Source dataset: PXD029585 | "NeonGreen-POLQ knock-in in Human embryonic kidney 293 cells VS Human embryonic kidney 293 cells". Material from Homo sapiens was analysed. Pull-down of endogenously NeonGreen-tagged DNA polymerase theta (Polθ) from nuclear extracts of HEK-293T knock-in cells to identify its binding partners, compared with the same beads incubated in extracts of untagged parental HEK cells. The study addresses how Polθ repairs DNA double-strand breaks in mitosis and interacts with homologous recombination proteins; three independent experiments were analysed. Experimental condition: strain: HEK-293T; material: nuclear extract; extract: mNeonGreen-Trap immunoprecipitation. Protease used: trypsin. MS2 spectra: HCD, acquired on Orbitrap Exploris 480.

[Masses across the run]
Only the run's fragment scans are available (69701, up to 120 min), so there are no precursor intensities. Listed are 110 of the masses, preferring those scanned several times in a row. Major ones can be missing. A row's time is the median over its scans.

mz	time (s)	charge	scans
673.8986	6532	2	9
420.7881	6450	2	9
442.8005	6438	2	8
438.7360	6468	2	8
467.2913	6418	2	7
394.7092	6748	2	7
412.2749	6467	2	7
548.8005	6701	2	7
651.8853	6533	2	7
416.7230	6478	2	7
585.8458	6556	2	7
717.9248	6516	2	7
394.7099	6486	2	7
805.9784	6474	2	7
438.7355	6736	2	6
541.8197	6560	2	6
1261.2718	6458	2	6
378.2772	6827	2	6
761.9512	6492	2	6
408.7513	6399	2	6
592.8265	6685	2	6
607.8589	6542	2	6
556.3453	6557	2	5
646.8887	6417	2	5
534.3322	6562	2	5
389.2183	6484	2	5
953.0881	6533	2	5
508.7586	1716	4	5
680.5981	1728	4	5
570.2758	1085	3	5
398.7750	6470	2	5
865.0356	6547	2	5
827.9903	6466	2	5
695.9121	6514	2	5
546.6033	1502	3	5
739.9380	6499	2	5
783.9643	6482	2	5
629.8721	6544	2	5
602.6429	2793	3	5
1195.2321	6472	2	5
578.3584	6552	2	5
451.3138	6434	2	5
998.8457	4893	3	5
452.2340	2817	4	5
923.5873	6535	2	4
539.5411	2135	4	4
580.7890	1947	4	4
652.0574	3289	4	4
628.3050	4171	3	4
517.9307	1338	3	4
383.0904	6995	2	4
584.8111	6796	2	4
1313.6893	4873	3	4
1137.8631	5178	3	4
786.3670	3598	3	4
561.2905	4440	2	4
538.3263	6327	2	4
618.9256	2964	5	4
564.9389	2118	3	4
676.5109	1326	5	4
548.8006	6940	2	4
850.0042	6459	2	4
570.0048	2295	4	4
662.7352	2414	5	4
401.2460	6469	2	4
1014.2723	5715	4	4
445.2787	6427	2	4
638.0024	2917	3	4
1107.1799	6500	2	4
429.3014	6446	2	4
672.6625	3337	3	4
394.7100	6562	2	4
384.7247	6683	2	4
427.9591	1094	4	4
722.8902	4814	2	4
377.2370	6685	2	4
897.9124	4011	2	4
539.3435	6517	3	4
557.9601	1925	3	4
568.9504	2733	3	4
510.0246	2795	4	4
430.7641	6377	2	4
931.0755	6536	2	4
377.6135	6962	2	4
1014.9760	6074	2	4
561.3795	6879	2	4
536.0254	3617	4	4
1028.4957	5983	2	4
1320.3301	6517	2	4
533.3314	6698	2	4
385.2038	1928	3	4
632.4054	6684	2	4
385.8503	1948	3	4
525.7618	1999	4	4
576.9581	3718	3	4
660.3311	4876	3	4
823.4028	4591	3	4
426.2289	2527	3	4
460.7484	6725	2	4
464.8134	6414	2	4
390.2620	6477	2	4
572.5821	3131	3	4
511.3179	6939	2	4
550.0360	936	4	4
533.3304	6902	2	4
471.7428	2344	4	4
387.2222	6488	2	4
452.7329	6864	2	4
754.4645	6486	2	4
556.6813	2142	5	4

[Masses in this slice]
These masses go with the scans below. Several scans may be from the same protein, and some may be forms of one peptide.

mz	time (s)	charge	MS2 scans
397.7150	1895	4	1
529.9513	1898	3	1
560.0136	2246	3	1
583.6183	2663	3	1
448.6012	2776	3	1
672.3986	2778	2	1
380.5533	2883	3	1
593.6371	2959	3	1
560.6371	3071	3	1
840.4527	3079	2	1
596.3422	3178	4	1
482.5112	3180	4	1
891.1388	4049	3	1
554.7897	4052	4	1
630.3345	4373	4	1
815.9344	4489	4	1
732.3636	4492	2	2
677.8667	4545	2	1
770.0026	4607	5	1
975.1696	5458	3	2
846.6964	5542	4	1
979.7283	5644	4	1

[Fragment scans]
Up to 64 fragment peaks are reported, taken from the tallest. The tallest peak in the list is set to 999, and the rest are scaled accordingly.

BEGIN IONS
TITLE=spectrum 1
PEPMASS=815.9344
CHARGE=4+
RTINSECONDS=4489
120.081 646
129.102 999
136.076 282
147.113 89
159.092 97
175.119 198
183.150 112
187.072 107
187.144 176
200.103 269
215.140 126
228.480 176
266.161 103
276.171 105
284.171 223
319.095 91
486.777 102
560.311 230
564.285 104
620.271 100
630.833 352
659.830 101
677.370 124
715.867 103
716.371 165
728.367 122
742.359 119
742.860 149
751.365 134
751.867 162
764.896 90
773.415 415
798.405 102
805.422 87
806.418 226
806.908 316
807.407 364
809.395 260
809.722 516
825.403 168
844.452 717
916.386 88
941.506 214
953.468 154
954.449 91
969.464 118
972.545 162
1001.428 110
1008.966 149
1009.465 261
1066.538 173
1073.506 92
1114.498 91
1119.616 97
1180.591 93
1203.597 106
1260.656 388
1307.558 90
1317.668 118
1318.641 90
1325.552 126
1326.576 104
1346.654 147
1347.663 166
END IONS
Top hit: LTSTAGVQEELHLPLNSPLPGSELTKEPFR
ID confidence: tentative
Protein: Integrator complex subunit 6-like (INTS6L, Q5JSJ4), if the peptide is right
Peak identities: y1 at 175.119; y11 at 1260.656; y11++ at 630.833; y17++ at 941.506; b2 at 215.140; a2 at 187.144; immonium F at 120.081
Further peaks fit a co-eluting peptide: EGLKDEEDFFDFKAGEEVLAR/3 at m/z 815.39, with b2 at 187.072; y7 at 773.415; y8 at 844.452; b8 at 916.386; y9 at 972.545; y10 at 1119.616; b11 at 1325.552

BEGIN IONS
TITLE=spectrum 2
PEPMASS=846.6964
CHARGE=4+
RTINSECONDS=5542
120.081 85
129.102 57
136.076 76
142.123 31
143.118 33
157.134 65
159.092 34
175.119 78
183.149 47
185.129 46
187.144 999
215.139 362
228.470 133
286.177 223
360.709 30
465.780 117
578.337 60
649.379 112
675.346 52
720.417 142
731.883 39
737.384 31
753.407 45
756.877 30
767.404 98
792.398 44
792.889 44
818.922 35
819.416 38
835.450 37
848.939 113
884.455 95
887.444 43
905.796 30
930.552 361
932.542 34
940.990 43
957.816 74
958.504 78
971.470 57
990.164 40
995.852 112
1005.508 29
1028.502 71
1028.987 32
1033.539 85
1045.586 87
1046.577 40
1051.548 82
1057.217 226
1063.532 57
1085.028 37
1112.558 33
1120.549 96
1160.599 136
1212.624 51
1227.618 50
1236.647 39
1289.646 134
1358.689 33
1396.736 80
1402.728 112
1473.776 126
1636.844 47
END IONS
Top hit: TIALNGVEDVRTVLEHYALEDDPLAAFKQR
ID confidence: firm
Protein: Mitochondrial import inner membrane translocase subunit TIM50 (TIMM50, Q3ZCQ8)
Peak identities: y1 at 175.119; y4 at 578.337; y5 at 649.379; y6 at 720.417; y6++ at 360.709; y8 at 930.552; y8++ at 465.780; y9 at 1045.586; y10 at 1160.599; y11 at 1289.646; y12 at 1402.728; y13 at 1473.776; y13++ at 737.384; y14 at 1636.844; y14++ at 818.922; y15++ at 887.444; y23+++ at 905.796; y25+++ at 957.816; y26+++ at 995.852; y27+++ at 1033.539; y28+++ at 1057.217; b2 at 215.139; b3 at 286.177; b22++ at 1227.618; a2 at 187.144; IA-CO internal at 157.134; IA internal at 185.129; immonium F at 120.081; immonium Y at 136.076

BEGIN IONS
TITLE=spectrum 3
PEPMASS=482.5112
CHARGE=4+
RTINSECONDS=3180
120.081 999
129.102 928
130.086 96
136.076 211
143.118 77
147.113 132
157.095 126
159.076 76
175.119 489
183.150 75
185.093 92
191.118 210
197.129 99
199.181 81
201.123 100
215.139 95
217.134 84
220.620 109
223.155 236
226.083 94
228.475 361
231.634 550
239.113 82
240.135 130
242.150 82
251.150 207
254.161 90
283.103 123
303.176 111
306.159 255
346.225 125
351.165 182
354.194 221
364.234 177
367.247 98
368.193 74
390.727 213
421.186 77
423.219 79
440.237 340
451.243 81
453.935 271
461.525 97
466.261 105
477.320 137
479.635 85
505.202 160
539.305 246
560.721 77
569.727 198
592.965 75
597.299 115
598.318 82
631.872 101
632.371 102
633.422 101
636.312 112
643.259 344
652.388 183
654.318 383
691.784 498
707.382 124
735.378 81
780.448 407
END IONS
Top hit: no reliable match

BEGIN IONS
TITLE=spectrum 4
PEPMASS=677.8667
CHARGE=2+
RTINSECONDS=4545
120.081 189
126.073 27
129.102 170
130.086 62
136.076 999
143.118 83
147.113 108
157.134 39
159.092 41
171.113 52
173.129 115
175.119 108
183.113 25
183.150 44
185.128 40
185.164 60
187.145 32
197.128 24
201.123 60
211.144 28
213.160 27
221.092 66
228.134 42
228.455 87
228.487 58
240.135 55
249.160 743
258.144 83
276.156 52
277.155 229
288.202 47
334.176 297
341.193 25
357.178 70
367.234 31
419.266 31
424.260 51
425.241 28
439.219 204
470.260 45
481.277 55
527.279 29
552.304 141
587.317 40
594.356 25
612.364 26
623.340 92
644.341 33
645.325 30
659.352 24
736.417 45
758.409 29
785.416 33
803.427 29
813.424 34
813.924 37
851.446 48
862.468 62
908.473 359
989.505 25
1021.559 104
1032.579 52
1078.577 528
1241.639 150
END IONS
Top hit: not identified

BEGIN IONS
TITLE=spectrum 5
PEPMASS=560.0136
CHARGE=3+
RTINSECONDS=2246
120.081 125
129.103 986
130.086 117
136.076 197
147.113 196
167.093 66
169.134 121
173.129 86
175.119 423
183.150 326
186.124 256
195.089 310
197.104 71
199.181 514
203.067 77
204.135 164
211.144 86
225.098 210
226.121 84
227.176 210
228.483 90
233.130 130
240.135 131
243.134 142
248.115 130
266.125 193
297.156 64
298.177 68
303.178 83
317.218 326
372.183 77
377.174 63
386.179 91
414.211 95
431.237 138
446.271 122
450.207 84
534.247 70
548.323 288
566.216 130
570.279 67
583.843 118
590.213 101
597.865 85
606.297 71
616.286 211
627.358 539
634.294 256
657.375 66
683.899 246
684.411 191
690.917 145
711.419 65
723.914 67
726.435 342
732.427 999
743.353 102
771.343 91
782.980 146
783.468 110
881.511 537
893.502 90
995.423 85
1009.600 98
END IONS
Top hit: ILASVGKKPPQEIGIK
ID confidence: firm
Protein: Integrator complex subunit 6-like (INTS6L, Q5JSJ4)
Peak identities: y1 at 147.113; y3 at 317.218; y8 at 881.511; y9 at 1009.600; y11++ at 597.865; y13++ at 690.917; y14++ at 726.435; y15++ at 782.980; b2 at 227.176; y1-H2O at 129.103; y1-NH3 at 130.086; a2 at 199.181

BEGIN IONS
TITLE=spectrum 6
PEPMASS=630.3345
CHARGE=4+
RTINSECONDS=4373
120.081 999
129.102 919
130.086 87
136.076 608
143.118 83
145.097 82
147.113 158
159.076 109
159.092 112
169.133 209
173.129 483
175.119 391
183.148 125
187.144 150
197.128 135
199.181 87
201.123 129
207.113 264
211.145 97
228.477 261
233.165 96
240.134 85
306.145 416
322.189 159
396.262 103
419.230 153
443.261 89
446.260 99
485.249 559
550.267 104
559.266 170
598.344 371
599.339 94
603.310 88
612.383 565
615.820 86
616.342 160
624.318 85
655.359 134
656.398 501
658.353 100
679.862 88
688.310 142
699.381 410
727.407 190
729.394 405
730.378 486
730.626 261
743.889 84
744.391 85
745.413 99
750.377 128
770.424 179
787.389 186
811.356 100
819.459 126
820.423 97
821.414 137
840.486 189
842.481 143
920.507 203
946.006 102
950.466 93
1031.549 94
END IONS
Top hit: SLKDEDVLQKLPVGTTATLYFR + an aluminium ion in place of three protons (+23.958 Da) (site open)
ID confidence: tentative
Protein: Very-long-chain enoyl-CoA reductase (TECR, Q9NZ01), if the peptide is right
Peak identities: y1 at 175.119; y2 at 322.189; y3 at 485.249; y4 at 598.344; y5 at 699.381; y6 at 770.424; b2 at 201.123; b7 at 811.356; a2 at 173.129; immonium F at 120.081; immonium Y at 136.076

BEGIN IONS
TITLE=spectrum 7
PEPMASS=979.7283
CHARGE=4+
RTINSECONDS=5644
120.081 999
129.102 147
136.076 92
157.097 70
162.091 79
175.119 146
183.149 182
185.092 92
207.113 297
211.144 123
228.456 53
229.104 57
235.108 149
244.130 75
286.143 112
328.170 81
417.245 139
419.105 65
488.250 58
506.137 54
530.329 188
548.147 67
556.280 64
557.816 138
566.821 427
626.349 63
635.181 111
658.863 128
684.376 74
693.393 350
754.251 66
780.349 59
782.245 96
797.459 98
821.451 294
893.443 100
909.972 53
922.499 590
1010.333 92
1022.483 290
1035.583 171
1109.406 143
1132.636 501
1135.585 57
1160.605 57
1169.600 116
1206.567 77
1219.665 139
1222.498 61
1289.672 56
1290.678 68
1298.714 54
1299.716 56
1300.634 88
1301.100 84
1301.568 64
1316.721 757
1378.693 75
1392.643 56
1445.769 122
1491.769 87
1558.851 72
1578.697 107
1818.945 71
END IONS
Top hit: FSCVD[Dehydrated]CEPM[Oxidation]VIDKLPFDKYELEPSPLTQYILER
ID confidence: tentative
Alternatives: FSCVDCE[Dehydrated]PM[Oxidation]VIDKLPFDKYELEPSPLTQYILER (speculative)
Localization is not certain.
Protein: Integrator complex subunit 6-like (INTS6L, Q5JSJ4), if the peptide is right
Peak identities (best match): y1 at 175.119; y3 at 417.245; y4 at 530.329; y5 at 693.393; y6 at 821.451; y7 at 922.499; y8 at 1035.583; y9 at 1132.636; y9++ at 566.821; y10 at 1219.665; y11 at 1316.721; y11++ at 658.863; y12 at 1445.769; y13 at 1558.851; y19++ at 1169.600; b2 at 235.108; b9 at 1010.333; b10 at 1109.406; b11 at 1222.498; b14 at 1578.697; b24++ at 1392.643; y9-H2O++ at 557.816; y11-H2O at 1298.714; y19-H2O++ at 1160.605; a2 at 207.113; PS-CO internal at 157.097; LP-CO internal at 183.149; PS internal at 185.092; LP internal at 211.144; DK internal at 244.130; PFDK internal at 488.250; immonium F at 120.081; immonium Y at 136.076; y11-H2O isotope at 1299.716

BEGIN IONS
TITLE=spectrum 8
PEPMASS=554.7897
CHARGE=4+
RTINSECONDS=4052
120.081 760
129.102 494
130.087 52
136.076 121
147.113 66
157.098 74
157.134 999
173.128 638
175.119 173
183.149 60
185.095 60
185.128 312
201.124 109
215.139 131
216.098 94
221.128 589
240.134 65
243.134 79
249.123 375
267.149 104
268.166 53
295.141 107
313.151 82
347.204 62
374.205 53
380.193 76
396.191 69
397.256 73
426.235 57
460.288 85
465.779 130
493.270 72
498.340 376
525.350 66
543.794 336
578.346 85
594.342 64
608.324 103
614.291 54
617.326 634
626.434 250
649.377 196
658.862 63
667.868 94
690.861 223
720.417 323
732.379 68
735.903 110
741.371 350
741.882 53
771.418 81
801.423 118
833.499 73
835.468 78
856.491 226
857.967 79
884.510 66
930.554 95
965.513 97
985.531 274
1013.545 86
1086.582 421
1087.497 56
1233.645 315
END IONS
Compared with scan 2, this peptide measures about 1167.63 Da lighter. Recurring here: scan 2's y1, y4, y5, y6, y8 and y8++.
Top hit: TVLEHYALEDDPLAAFKQR
ID confidence: good
Protein: Mitochondrial import inner membrane translocase subunit TIM50 (TIMM50, Q3ZCQ8)
Peak identities: y1 at 175.119; y4 at 578.346; y5 at 649.377; y6 at 720.417; y7 at 833.499; y8 at 930.554; y8++ at 465.779; b2 at 201.124; a2 at 173.128; LEH internal at 380.193; immonium F at 120.081; immonium Y at 136.076

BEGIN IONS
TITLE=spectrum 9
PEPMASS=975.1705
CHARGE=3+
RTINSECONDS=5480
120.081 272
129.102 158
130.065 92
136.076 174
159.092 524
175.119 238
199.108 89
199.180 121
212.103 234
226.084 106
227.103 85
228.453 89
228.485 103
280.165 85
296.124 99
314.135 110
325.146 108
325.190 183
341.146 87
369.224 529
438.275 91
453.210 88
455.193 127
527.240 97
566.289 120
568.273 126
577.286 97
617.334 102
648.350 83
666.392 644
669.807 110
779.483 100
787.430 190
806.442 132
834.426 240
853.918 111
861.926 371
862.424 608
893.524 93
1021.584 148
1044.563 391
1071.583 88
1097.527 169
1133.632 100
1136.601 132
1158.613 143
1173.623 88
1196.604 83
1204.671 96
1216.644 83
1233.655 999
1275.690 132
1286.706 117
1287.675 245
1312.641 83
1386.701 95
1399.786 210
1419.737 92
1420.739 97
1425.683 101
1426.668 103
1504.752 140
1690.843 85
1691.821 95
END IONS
Top hit: TGVPVGHWPIPESFWPDQNLPSLPPR
ID confidence: good
Protein: Integrator complex subunit 6-like (INTS6L, Q5JSJ4)
Peak identities: y1 at 175.119; y3 at 369.224; y6 at 666.392; y7 at 779.483; y8 at 893.524; y9 at 1021.584; y10 at 1136.601; y11 at 1233.655; y11++ at 617.334; y12 at 1419.737; b7 at 648.350; b8 at 834.426; b10 at 1044.563; b14 at 1504.752; b15 at 1690.843; y6-NH3++ at 325.190; y11-NH3 at 1216.644; PE-CO internal at 199.108; PE internal at 227.103; PES-H2O internal at 296.124; PES internal at 314.135; PDQ internal at 341.146; PDQNL internal at 568.273; PVGHW internal at 577.286; immonium F at 120.081; immonium W at 159.092; y12 isotope at 1420.739

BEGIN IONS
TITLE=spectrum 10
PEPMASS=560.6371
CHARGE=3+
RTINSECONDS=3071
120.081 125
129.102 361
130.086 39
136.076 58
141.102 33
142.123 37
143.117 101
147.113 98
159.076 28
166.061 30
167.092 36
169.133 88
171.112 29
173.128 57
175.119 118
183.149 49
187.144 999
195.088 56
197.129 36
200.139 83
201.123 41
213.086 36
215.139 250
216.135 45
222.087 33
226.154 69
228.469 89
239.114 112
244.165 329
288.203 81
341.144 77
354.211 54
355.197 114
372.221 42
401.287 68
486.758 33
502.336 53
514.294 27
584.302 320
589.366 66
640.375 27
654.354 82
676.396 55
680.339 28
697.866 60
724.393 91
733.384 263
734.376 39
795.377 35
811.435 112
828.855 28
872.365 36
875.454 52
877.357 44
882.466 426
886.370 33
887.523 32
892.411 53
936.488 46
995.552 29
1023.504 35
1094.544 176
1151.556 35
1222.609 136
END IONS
Top hit: TLASPLREIDPDQPK
ID confidence: firm
Protein: Integrator complex subunit 6-like (INTS6L, Q5JSJ4)
Peak identities: y1 at 147.113; y2 at 244.165; y3 at 372.221; y5 at 584.302; y11++ at 654.354; y12++ at 697.866; y13++ at 733.384; b2 at 215.139; y1-H2O at 129.102; y1-NH3 at 130.086; y2-H2O at 226.154; y3-H2O at 354.211; b2-H2O at 197.129; b4-H2O at 355.197; a2 at 187.144; AS internal at 159.076; DP internal at 213.086; PDQ internal at 341.144; PLREID internal at 724.393

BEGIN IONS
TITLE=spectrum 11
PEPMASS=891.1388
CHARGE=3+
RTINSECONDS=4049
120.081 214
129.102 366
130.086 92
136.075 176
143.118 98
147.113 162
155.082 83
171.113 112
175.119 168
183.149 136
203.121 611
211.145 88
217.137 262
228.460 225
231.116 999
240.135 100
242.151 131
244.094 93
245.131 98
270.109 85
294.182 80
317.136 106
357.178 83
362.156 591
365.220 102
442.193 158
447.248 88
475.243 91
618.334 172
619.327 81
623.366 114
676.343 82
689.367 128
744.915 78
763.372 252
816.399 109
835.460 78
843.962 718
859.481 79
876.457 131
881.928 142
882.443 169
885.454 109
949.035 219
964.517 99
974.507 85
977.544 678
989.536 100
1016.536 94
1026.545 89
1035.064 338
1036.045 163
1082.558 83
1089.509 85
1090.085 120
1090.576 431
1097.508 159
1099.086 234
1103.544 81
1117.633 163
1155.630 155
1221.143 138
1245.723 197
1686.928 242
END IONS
Top hit: MVMIQDGPLPTGADKPLRITGDAFK
ID confidence: firm
Protein: Far upstream element-binding protein 3 (FUBP3, Q96I24)
Peak identities: y1 at 147.113; y2 at 294.182; y3 at 365.220; y10 at 1117.633; y11 at 1245.723; y11++ at 623.366; y14++ at 744.915; y16 at 1686.928; y16++ at 843.962; y18++ at 949.035; y19++ at 977.544; y20++ at 1035.064; y21++ at 1099.086; y22++ at 1155.630; y23++ at 1221.143; b2 at 231.116; b3 at 362.156; b4 at 475.243; y1-H2O at 129.102; y1-NH3 at 130.086; y16-NH3++ at 835.460; y20-NH3++ at 1026.545; y21-H2O++ at 1090.085; y21-NH3++ at 1090.576; a2 at 203.121; a4 at 447.248; precursor-NH3+++ at 885.454; GP internal at 155.082; PL-CO internal at 183.149; PL internal at 211.145; MI-CO internal at 217.137; IQ internal at 242.151; QD internal at 244.094; MI internal at 245.131; DGP internal at 270.109; IQD internal at 357.178; PTGAD internal at 442.193; immonium F at 120.081

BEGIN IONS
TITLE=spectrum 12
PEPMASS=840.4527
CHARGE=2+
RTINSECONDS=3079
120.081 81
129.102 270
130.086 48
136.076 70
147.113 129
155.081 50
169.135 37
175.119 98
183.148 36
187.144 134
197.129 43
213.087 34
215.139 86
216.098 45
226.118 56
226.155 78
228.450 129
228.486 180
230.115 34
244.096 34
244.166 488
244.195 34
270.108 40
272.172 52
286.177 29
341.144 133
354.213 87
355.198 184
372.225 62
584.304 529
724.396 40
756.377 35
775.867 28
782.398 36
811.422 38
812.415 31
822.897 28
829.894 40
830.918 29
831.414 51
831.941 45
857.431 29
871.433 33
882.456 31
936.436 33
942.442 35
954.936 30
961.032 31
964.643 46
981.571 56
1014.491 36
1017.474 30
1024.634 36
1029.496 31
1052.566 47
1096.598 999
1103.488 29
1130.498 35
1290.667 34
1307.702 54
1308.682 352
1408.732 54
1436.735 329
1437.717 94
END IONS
Same neutral mass as scan 10, in a different charge state and at about the same time. Shared peaks include that scan's b2, y1, y2, y3 and y5.
Top hit: TLASPLREIDPDQPK
ID confidence: firm
Protein: Integrator complex subunit 6-like (INTS6L, Q5JSJ4)
Peak identities: y1 at 147.113; y2 at 244.166; y3 at 372.225; y5 at 584.304; y7 at 812.415; y11 at 1307.702; b2 at 215.139; b3 at 286.177; b9 at 981.571; b10 at 1096.598; b12 at 1308.682; b13 at 1436.735; y1-H2O at 129.102; y1-NH3 at 130.086; y2-H2O at 226.155; y3-H2O at 354.213; b2-H2O at 197.129; b4-H2O at 355.198; b12-H2O at 1290.667; a2 at 187.144; precursor-NH3++ at 831.941; DP internal at 213.087; QP internal at 226.118; PDQ internal at 341.144; PLREID internal at 724.396

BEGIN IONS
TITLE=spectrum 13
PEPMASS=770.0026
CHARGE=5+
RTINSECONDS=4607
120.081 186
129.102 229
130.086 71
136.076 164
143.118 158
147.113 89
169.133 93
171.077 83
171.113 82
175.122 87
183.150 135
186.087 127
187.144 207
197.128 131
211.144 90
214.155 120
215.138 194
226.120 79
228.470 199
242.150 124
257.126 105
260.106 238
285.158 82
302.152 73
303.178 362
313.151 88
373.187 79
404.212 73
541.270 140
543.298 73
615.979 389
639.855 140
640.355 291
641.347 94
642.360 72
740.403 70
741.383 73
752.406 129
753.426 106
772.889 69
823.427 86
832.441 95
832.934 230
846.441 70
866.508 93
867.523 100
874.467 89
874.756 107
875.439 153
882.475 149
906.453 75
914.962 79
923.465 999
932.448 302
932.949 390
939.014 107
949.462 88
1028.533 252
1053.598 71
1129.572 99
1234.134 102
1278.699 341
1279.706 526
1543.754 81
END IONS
Top hit: LTSTAGVQEELHLPLNSPLPGSELTKEPFRWDQR
ID confidence: tentative
Protein: Integrator complex subunit 6-like (INTS6L, Q5JSJ4), if the peptide is right
Peak identities: y2 at 303.178; y15++ at 923.465; y15+++ at 615.979; y17++ at 1028.533; y21++ at 1234.134; b2 at 215.138; b11 at 1129.572; b2-H2O at 197.128; b8-NH3 at 741.383; a2 at 187.144; GVQ internal at 285.158; immonium F at 120.081
Further peaks fit a co-eluting peptide: GIMQLVGQAEPESVLLVHGEAK/3 at m/z 769.08, with y1 at 147.113; b2 at 171.113; b3 at 302.152; y4 at 404.212; y5 at 541.270; b5 at 543.298; b6 at 642.360; y7 at 753.426; y8 at 866.508; y12 at 1278.699

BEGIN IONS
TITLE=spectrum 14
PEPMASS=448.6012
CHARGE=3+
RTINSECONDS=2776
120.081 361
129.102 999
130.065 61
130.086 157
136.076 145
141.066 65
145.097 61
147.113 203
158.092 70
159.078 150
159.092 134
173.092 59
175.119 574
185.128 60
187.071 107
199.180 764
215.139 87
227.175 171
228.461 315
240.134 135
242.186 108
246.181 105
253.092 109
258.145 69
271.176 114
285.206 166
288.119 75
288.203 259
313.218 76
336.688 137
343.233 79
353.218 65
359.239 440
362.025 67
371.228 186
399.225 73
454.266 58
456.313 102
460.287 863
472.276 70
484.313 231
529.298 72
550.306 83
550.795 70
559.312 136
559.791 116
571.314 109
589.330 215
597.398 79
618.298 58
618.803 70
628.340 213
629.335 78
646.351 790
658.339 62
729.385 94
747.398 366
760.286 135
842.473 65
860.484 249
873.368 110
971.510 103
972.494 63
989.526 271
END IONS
Top hit: LLKEITGETALR
ID confidence: firm
Protein: Integrator complex subunit 6-like (INTS6L, Q5JSJ4)
Peak identities: y1 at 175.119; y2 at 288.203; y3 at 359.239; y4 at 460.287; y5 at 589.330; y6 at 646.351; y7 at 747.398; y8 at 860.484; y9 at 989.526; y10++ at 559.312; b2 at 227.175; b4 at 484.313; b5 at 597.398; y1-NH3 at 158.092; y2-NH3 at 271.176; y5-H2O at 571.314; y6-H2O at 628.340; y7-H2O at 729.385; y8-H2O at 842.473; y9-H2O at 971.510; y9-NH3 at 972.494; y10-H2O++ at 550.306; a2 at 199.180; TG-H2O internal at 141.066; TA-CO internal at 145.097; TG internal at 159.078; TA internal at 173.092; AL internal at 185.128; GE internal at 187.071; IT internal at 215.139; KE-H2O internal at 240.134; LK internal at 242.186; KE internal at 258.145; TGE internal at 288.119; LKE-H2O internal at 353.218; LKE internal at 371.228; KEIT internal at 472.276

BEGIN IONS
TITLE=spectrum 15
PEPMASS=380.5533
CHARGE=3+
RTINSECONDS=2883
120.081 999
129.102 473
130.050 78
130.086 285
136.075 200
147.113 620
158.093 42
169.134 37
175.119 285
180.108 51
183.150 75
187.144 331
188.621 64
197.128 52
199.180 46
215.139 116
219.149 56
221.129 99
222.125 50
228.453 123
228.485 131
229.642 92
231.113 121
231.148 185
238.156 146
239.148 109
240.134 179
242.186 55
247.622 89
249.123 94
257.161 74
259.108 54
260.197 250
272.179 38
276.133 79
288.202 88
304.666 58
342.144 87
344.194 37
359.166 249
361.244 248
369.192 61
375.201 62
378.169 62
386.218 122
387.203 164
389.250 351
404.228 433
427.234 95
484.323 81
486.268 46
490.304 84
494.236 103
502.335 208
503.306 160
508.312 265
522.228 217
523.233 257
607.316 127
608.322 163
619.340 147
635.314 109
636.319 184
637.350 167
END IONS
Top hit: KQFVEFTIK
ID confidence: firm
Protein: Integrator complex subunit 6-like (INTS6L, Q5JSJ4)
Peak identities: y1 at 147.113; y2 at 260.197; y3 at 361.244; y4 at 508.312; y5 at 637.350; b2 at 257.161; b3 at 404.228; y1-H2O at 129.102; y1-NH3 at 130.086; y2-H2O at 242.186; y4-H2O at 490.304; y5-H2O at 619.340; b2-H2O at 239.148; b2-NH3 at 240.134; b2-H2O++ at 120.081; b3-H2O at 386.218; b3-NH3 at 387.203; b4-NH3 at 486.268; TI-CO internal at 187.144; TI-H2O internal at 197.128; TI internal at 215.139; FT-CO internal at 221.129; FT-H2O internal at 231.113; FT internal at 249.123; QF internal at 276.133; QFV internal at 375.201
Further peaks fit a co-eluting peptide: SRDYLLTLR/3 at m/z 379.55, with y1 at 175.119; y2 at 288.202; b3 at 359.166; y3 at 389.250; y4 at 502.335; b4 at 522.228; b5 at 635.314

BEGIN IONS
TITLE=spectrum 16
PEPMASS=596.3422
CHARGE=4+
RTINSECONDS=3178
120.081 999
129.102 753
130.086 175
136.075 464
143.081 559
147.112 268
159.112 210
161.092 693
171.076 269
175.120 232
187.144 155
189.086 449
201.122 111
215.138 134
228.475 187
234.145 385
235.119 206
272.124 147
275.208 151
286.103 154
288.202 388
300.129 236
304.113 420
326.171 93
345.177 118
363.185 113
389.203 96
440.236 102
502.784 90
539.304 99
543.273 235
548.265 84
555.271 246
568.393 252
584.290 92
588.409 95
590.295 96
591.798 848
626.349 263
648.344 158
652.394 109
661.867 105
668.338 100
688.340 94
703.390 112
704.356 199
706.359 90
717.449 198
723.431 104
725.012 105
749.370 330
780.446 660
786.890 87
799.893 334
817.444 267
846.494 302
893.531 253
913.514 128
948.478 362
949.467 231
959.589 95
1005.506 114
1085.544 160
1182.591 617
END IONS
Top hit: KLQKPVEIAEDATLEETLVKK
ID confidence: good
Protein: PIN2/TERF1-interacting telomerase inhibitor 1 (PINX1, Q96BK5)
Peak identities: y1 at 147.112; y2 at 275.208; y5 at 588.409; y6 at 717.449; y7 at 846.494; y8 at 959.589; b11++ at 626.349; b12++ at 661.867; b19+++ at 703.390; y1-H2O at 129.102; y1-NH3 at 130.086

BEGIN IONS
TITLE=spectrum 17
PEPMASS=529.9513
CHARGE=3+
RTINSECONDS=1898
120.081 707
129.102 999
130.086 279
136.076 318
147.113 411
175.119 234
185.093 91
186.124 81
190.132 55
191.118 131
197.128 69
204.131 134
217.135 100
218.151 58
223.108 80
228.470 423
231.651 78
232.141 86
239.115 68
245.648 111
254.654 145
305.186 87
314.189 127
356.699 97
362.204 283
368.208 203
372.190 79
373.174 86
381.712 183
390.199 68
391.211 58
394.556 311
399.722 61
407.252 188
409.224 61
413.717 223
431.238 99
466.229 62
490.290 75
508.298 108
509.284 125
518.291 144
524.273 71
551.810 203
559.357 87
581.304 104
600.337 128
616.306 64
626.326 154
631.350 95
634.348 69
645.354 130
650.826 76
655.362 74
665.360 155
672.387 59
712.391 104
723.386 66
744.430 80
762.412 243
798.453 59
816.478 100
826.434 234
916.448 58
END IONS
Top hit: RLHTFGNPFKQDK
ID confidence: firm
Protein: Integrator complex subunit 6-like (INTS6L, Q5JSJ4)
Peak identities: y1 at 147.113; y3 at 390.199; y4 at 518.291; y5 at 665.360; y6 at 762.412; y6++ at 381.712; b3 at 407.252; b3++ at 204.131; b4 at 508.298; b4++ at 254.654; b5 at 655.362; b6 at 712.391; b6++ at 356.699; b7 at 826.434; b7++ at 413.717; y1-H2O at 129.102; y1-NH3 at 130.086; y3-H2O at 372.190; y3-NH3 at 373.174; y8-NH3 at 916.448; y11-H2O++ at 650.826; b4-H2O at 490.290; b4-H2O++ at 245.648; precursor-NH3+++ at 524.273; HT internal at 239.115; PFKQD internal at 616.306; immonium F at 120.081

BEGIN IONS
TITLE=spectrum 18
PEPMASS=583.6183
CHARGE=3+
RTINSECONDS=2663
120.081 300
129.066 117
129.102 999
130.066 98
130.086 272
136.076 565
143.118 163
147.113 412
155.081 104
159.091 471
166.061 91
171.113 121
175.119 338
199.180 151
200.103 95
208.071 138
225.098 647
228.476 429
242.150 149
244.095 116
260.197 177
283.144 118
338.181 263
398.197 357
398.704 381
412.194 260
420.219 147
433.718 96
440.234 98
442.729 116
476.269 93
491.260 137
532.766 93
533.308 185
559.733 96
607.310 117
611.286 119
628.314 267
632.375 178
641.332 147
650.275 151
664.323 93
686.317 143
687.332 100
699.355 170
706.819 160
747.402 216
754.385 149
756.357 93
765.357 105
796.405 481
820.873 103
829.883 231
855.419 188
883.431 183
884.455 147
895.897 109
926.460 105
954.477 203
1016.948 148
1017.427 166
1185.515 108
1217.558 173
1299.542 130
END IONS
Top hit: AGWKENHATFMSELK
ID confidence: firm
Protein: Integrator complex subunit 6-like (INTS6L, Q5JSJ4)
Peak identities: y1 at 147.113; y2 at 260.197; y4 at 476.269; y5 at 607.310; y6 at 754.385; y7 at 855.419; y8 at 926.460; b2 at 129.066; b6 at 686.317; b7++ at 412.194; y1-H2O at 129.102; y1-NH3 at 130.086; immonium F at 120.081; immonium W at 159.091

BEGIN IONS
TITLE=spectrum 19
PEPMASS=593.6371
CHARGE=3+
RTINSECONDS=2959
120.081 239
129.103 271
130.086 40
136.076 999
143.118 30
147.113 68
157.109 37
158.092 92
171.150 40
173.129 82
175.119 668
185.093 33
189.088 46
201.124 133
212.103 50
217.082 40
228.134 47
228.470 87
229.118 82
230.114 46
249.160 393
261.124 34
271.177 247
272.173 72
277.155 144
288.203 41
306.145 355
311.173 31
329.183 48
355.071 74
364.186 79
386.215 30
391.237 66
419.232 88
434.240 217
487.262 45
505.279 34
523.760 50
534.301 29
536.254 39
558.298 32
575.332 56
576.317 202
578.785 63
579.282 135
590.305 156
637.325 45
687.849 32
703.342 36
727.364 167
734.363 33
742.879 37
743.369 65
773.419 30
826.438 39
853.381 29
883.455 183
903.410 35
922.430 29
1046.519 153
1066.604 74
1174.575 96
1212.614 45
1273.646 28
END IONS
Top hit: YLQTVQYGVHGNFPR
ID confidence: firm
Protein: Helicase-like transcription factor (HLTF, Q14527)
Peak identities: y1 at 175.119; y2 at 272.173; y5 at 590.305; y6 at 727.364; y6++ at 364.186; y7 at 826.438; y8 at 883.455; y9 at 1046.519; y9++ at 523.760; y10 at 1174.575; y11 at 1273.646; y11++ at 637.325; y12++ at 687.849; b2 at 277.155; y1-H2O at 157.109; y1-NH3 at 158.092; y10-NH3++ at 579.282; y13-H2O++ at 742.879; y13-NH3++ at 743.369; a2 at 249.160; TV-CO internal at 173.129; TV internal at 201.124; QT-H2O internal at 212.103; VQ internal at 228.134; QT internal at 230.114; QTV-H2O internal at 311.173; QTV internal at 329.183; immonium F at 120.081; immonium Y at 136.076

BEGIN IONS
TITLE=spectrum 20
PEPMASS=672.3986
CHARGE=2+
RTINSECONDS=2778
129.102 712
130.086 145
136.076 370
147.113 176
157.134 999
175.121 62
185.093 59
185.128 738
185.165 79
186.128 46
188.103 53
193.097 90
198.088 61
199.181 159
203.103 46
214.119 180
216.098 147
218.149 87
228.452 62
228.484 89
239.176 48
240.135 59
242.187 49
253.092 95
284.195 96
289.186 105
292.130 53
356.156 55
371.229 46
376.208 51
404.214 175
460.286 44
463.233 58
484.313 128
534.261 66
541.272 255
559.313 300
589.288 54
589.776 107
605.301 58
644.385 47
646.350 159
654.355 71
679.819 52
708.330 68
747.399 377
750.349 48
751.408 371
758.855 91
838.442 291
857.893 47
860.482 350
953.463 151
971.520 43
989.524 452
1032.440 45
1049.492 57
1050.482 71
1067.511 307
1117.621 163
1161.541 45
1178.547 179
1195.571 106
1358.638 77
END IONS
The same neutral mass as scan 14, at another charge and at about the same time. Shared peaks include that scan's b4, y1, y4, y6, y7, y8, y9 and y10++.
Top hit: LLKEITGETALR
ID confidence: firm
Protein: Integrator complex subunit 6-like (INTS6L, Q5JSJ4)
Peak identities: y1 at 175.121; y4 at 460.286; y6 at 646.350; y7 at 747.399; y8 at 860.482; y9 at 989.524; y10 at 1117.621; y10++ at 559.313; b4 at 484.313; y9-H2O at 971.520; a2 at 199.181; LKE internal at 371.229
Further peaks fit a co-eluting peptide: ALVNTTGYQNDSPLHDAAK/3 at m/z 672.33, with y1 at 147.113; b2 at 185.128; y2 at 218.149; b3 at 284.195; y3 at 289.186; y4 at 404.214; y5 at 541.272; y6 at 654.355; y7 at 751.408; y8 at 838.442; y9 at 953.463; y10 at 1067.511; y11 at 1195.571; y12 at 1358.638

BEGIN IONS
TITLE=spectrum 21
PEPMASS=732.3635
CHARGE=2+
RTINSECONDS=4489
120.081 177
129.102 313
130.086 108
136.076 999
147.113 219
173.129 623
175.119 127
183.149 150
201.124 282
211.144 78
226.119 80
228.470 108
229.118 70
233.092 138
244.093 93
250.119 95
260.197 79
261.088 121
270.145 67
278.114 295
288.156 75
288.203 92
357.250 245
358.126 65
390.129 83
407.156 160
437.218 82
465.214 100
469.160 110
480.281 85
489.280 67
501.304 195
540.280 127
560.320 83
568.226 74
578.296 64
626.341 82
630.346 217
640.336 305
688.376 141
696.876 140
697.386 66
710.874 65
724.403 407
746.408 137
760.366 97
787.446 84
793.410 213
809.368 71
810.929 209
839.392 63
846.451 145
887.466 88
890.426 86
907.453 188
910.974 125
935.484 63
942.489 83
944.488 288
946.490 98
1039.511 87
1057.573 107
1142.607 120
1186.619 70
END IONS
Top hit: YNELGYPFGYLK
ID confidence: firm
Protein: Integrator complex subunit 6-like (INTS6L, Q5JSJ4)
Peak identities: y1 at 147.113; y2 at 260.197; y4 at 480.281; y6 at 724.403; y7 at 887.466; y8 at 944.488; y9 at 1057.573; y10 at 1186.619; b2 at 278.114; b3 at 407.156; y1-H2O at 129.102; y1-NH3 at 130.086; b2-NH3 at 261.088; b3-NH3 at 390.129; a2 at 250.119; GYPF internal at 465.214; PFGYL internal at 578.296; immonium F at 120.081; immonium Y at 136.076

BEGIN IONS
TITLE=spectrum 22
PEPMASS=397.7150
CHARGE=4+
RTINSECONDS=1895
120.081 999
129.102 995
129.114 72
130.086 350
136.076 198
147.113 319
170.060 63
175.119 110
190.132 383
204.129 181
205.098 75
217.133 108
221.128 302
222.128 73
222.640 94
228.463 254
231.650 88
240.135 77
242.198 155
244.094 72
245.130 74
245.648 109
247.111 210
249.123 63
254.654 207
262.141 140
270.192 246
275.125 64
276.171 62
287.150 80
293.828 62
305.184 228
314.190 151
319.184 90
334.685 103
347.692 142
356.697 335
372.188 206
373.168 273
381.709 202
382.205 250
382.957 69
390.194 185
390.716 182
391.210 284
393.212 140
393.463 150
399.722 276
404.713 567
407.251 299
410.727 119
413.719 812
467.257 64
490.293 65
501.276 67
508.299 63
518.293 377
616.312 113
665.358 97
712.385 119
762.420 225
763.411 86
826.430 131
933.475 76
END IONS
The same neutral mass as scan 17, in a different charge state and at about the same time. Recurring here: that scan's b7, b7++, y1, y3, y4, y5, y6 and y6++.
Top hit: RLHTFGNPFKQDK
ID confidence: firm
Protein: Integrator complex subunit 6-like (INTS6L, Q5JSJ4)
Peak identities: y1 at 147.113; y2 at 262.141; y3 at 390.194; y4 at 518.293; y5 at 665.358; y6 at 762.420; y6++ at 381.709; y8 at 933.475; b2 at 270.192; b3 at 407.251; b3++ at 204.129; b4 at 508.299; b4++ at 254.654; b6 at 712.385; b6++ at 356.697; b7 at 826.430; b7++ at 413.719; y1-H2O at 129.102; y1-NH3 at 130.086; y3-H2O at 372.188; y3-NH3 at 373.168; b4-H2O at 490.293; b4-H2O++ at 245.648; b5-H2O++ at 319.184; b6-H2O++ at 347.692; b7-H2O++ at 404.713; a1 at 129.114; a2 at 242.198; precursor-H2O++++ at 393.212; precursor-NH3++++ at 393.463; FG internal at 205.098; PF-CO internal at 217.133; TF-CO internal at 221.128; QD internal at 244.094; PF internal at 245.130; TF internal at 249.123; FK internal at 276.171; PFKQD internal at 616.312; immonium F at 120.081

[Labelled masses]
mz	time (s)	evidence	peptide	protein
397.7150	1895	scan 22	RLHTFGNPFKQDK	INTS6L
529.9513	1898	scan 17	RLHTFGNPFKQDK	INTS6L
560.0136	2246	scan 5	ILASVGKKPPQEIGIK	INTS6L
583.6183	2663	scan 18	AGWKENHATFMSELK	INTS6L
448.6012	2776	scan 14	LLKEITGETALR	INTS6L
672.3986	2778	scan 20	LLKEITGETALR	INTS6L
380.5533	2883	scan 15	KQFVEFTIK	INTS6L
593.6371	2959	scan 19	YLQTVQYGVHGNFPR	HLTF
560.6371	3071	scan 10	TLASPLREIDPDQPK	INTS6L
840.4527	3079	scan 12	TLASPLREIDPDQPK	INTS6L
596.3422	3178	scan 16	KLQKPVEIAEDATLEETLVKK	PINX1
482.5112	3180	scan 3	unassigned	-
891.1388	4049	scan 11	MVMIQDGPLPTGADKPLRITGDAFK	FUBP3
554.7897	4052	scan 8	TVLEHYALEDDPLAAFKQR	TIMM50
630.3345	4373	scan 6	SLKDEDVLQKLPVGTTATLYFR + an aluminium ion in place of three protons (+23.958 Da) (site open) (only a guess)	TECR, if the peptide is right
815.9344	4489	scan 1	LTSTAGVQEELHLPLNSPLPGSELTKEPFR (uncertain)	INTS6L, if the peptide is right
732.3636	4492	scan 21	YNELGYPFGYLK	INTS6L
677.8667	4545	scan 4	unassigned	-
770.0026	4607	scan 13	LTSTAGVQEELHLPLNSPLPGSELTKEPFRWDQR (uncertain)	INTS6L, if the peptide is right
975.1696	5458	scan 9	TGVPVGHWPIPESFWPDQNLPSLPPR	INTS6L
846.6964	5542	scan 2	TIALNGVEDVRTVLEHYALEDDPLAAFKQR	TIMM50
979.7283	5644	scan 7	FSCVD[Dehydrated]CEPM[Oxidation]VIDKLPFDKYELEPSPLTQYILER (only a guess)	INTS6L, if the peptide is right

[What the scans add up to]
- Scans 2 and 8: 2 peptides of Mitochondrial import inner membrane translocase subunit TIM50 (TIMM50, Q3ZCQ8). These scans cover residues 285-314 of its 353 residues.
- Scans 5, 9, 10, 12, 14, 15, 17, 18, 20, 21 and 22: 8 peptides of Integrator complex subunit 6-like (INTS6L, Q5JSJ4). These scans cover residues 64-78, 280-305, 362-373, 437-452, 472-483, 563-590 and 814-822 of its 861 residues. Scans 1, 7 and 13 may belong here too.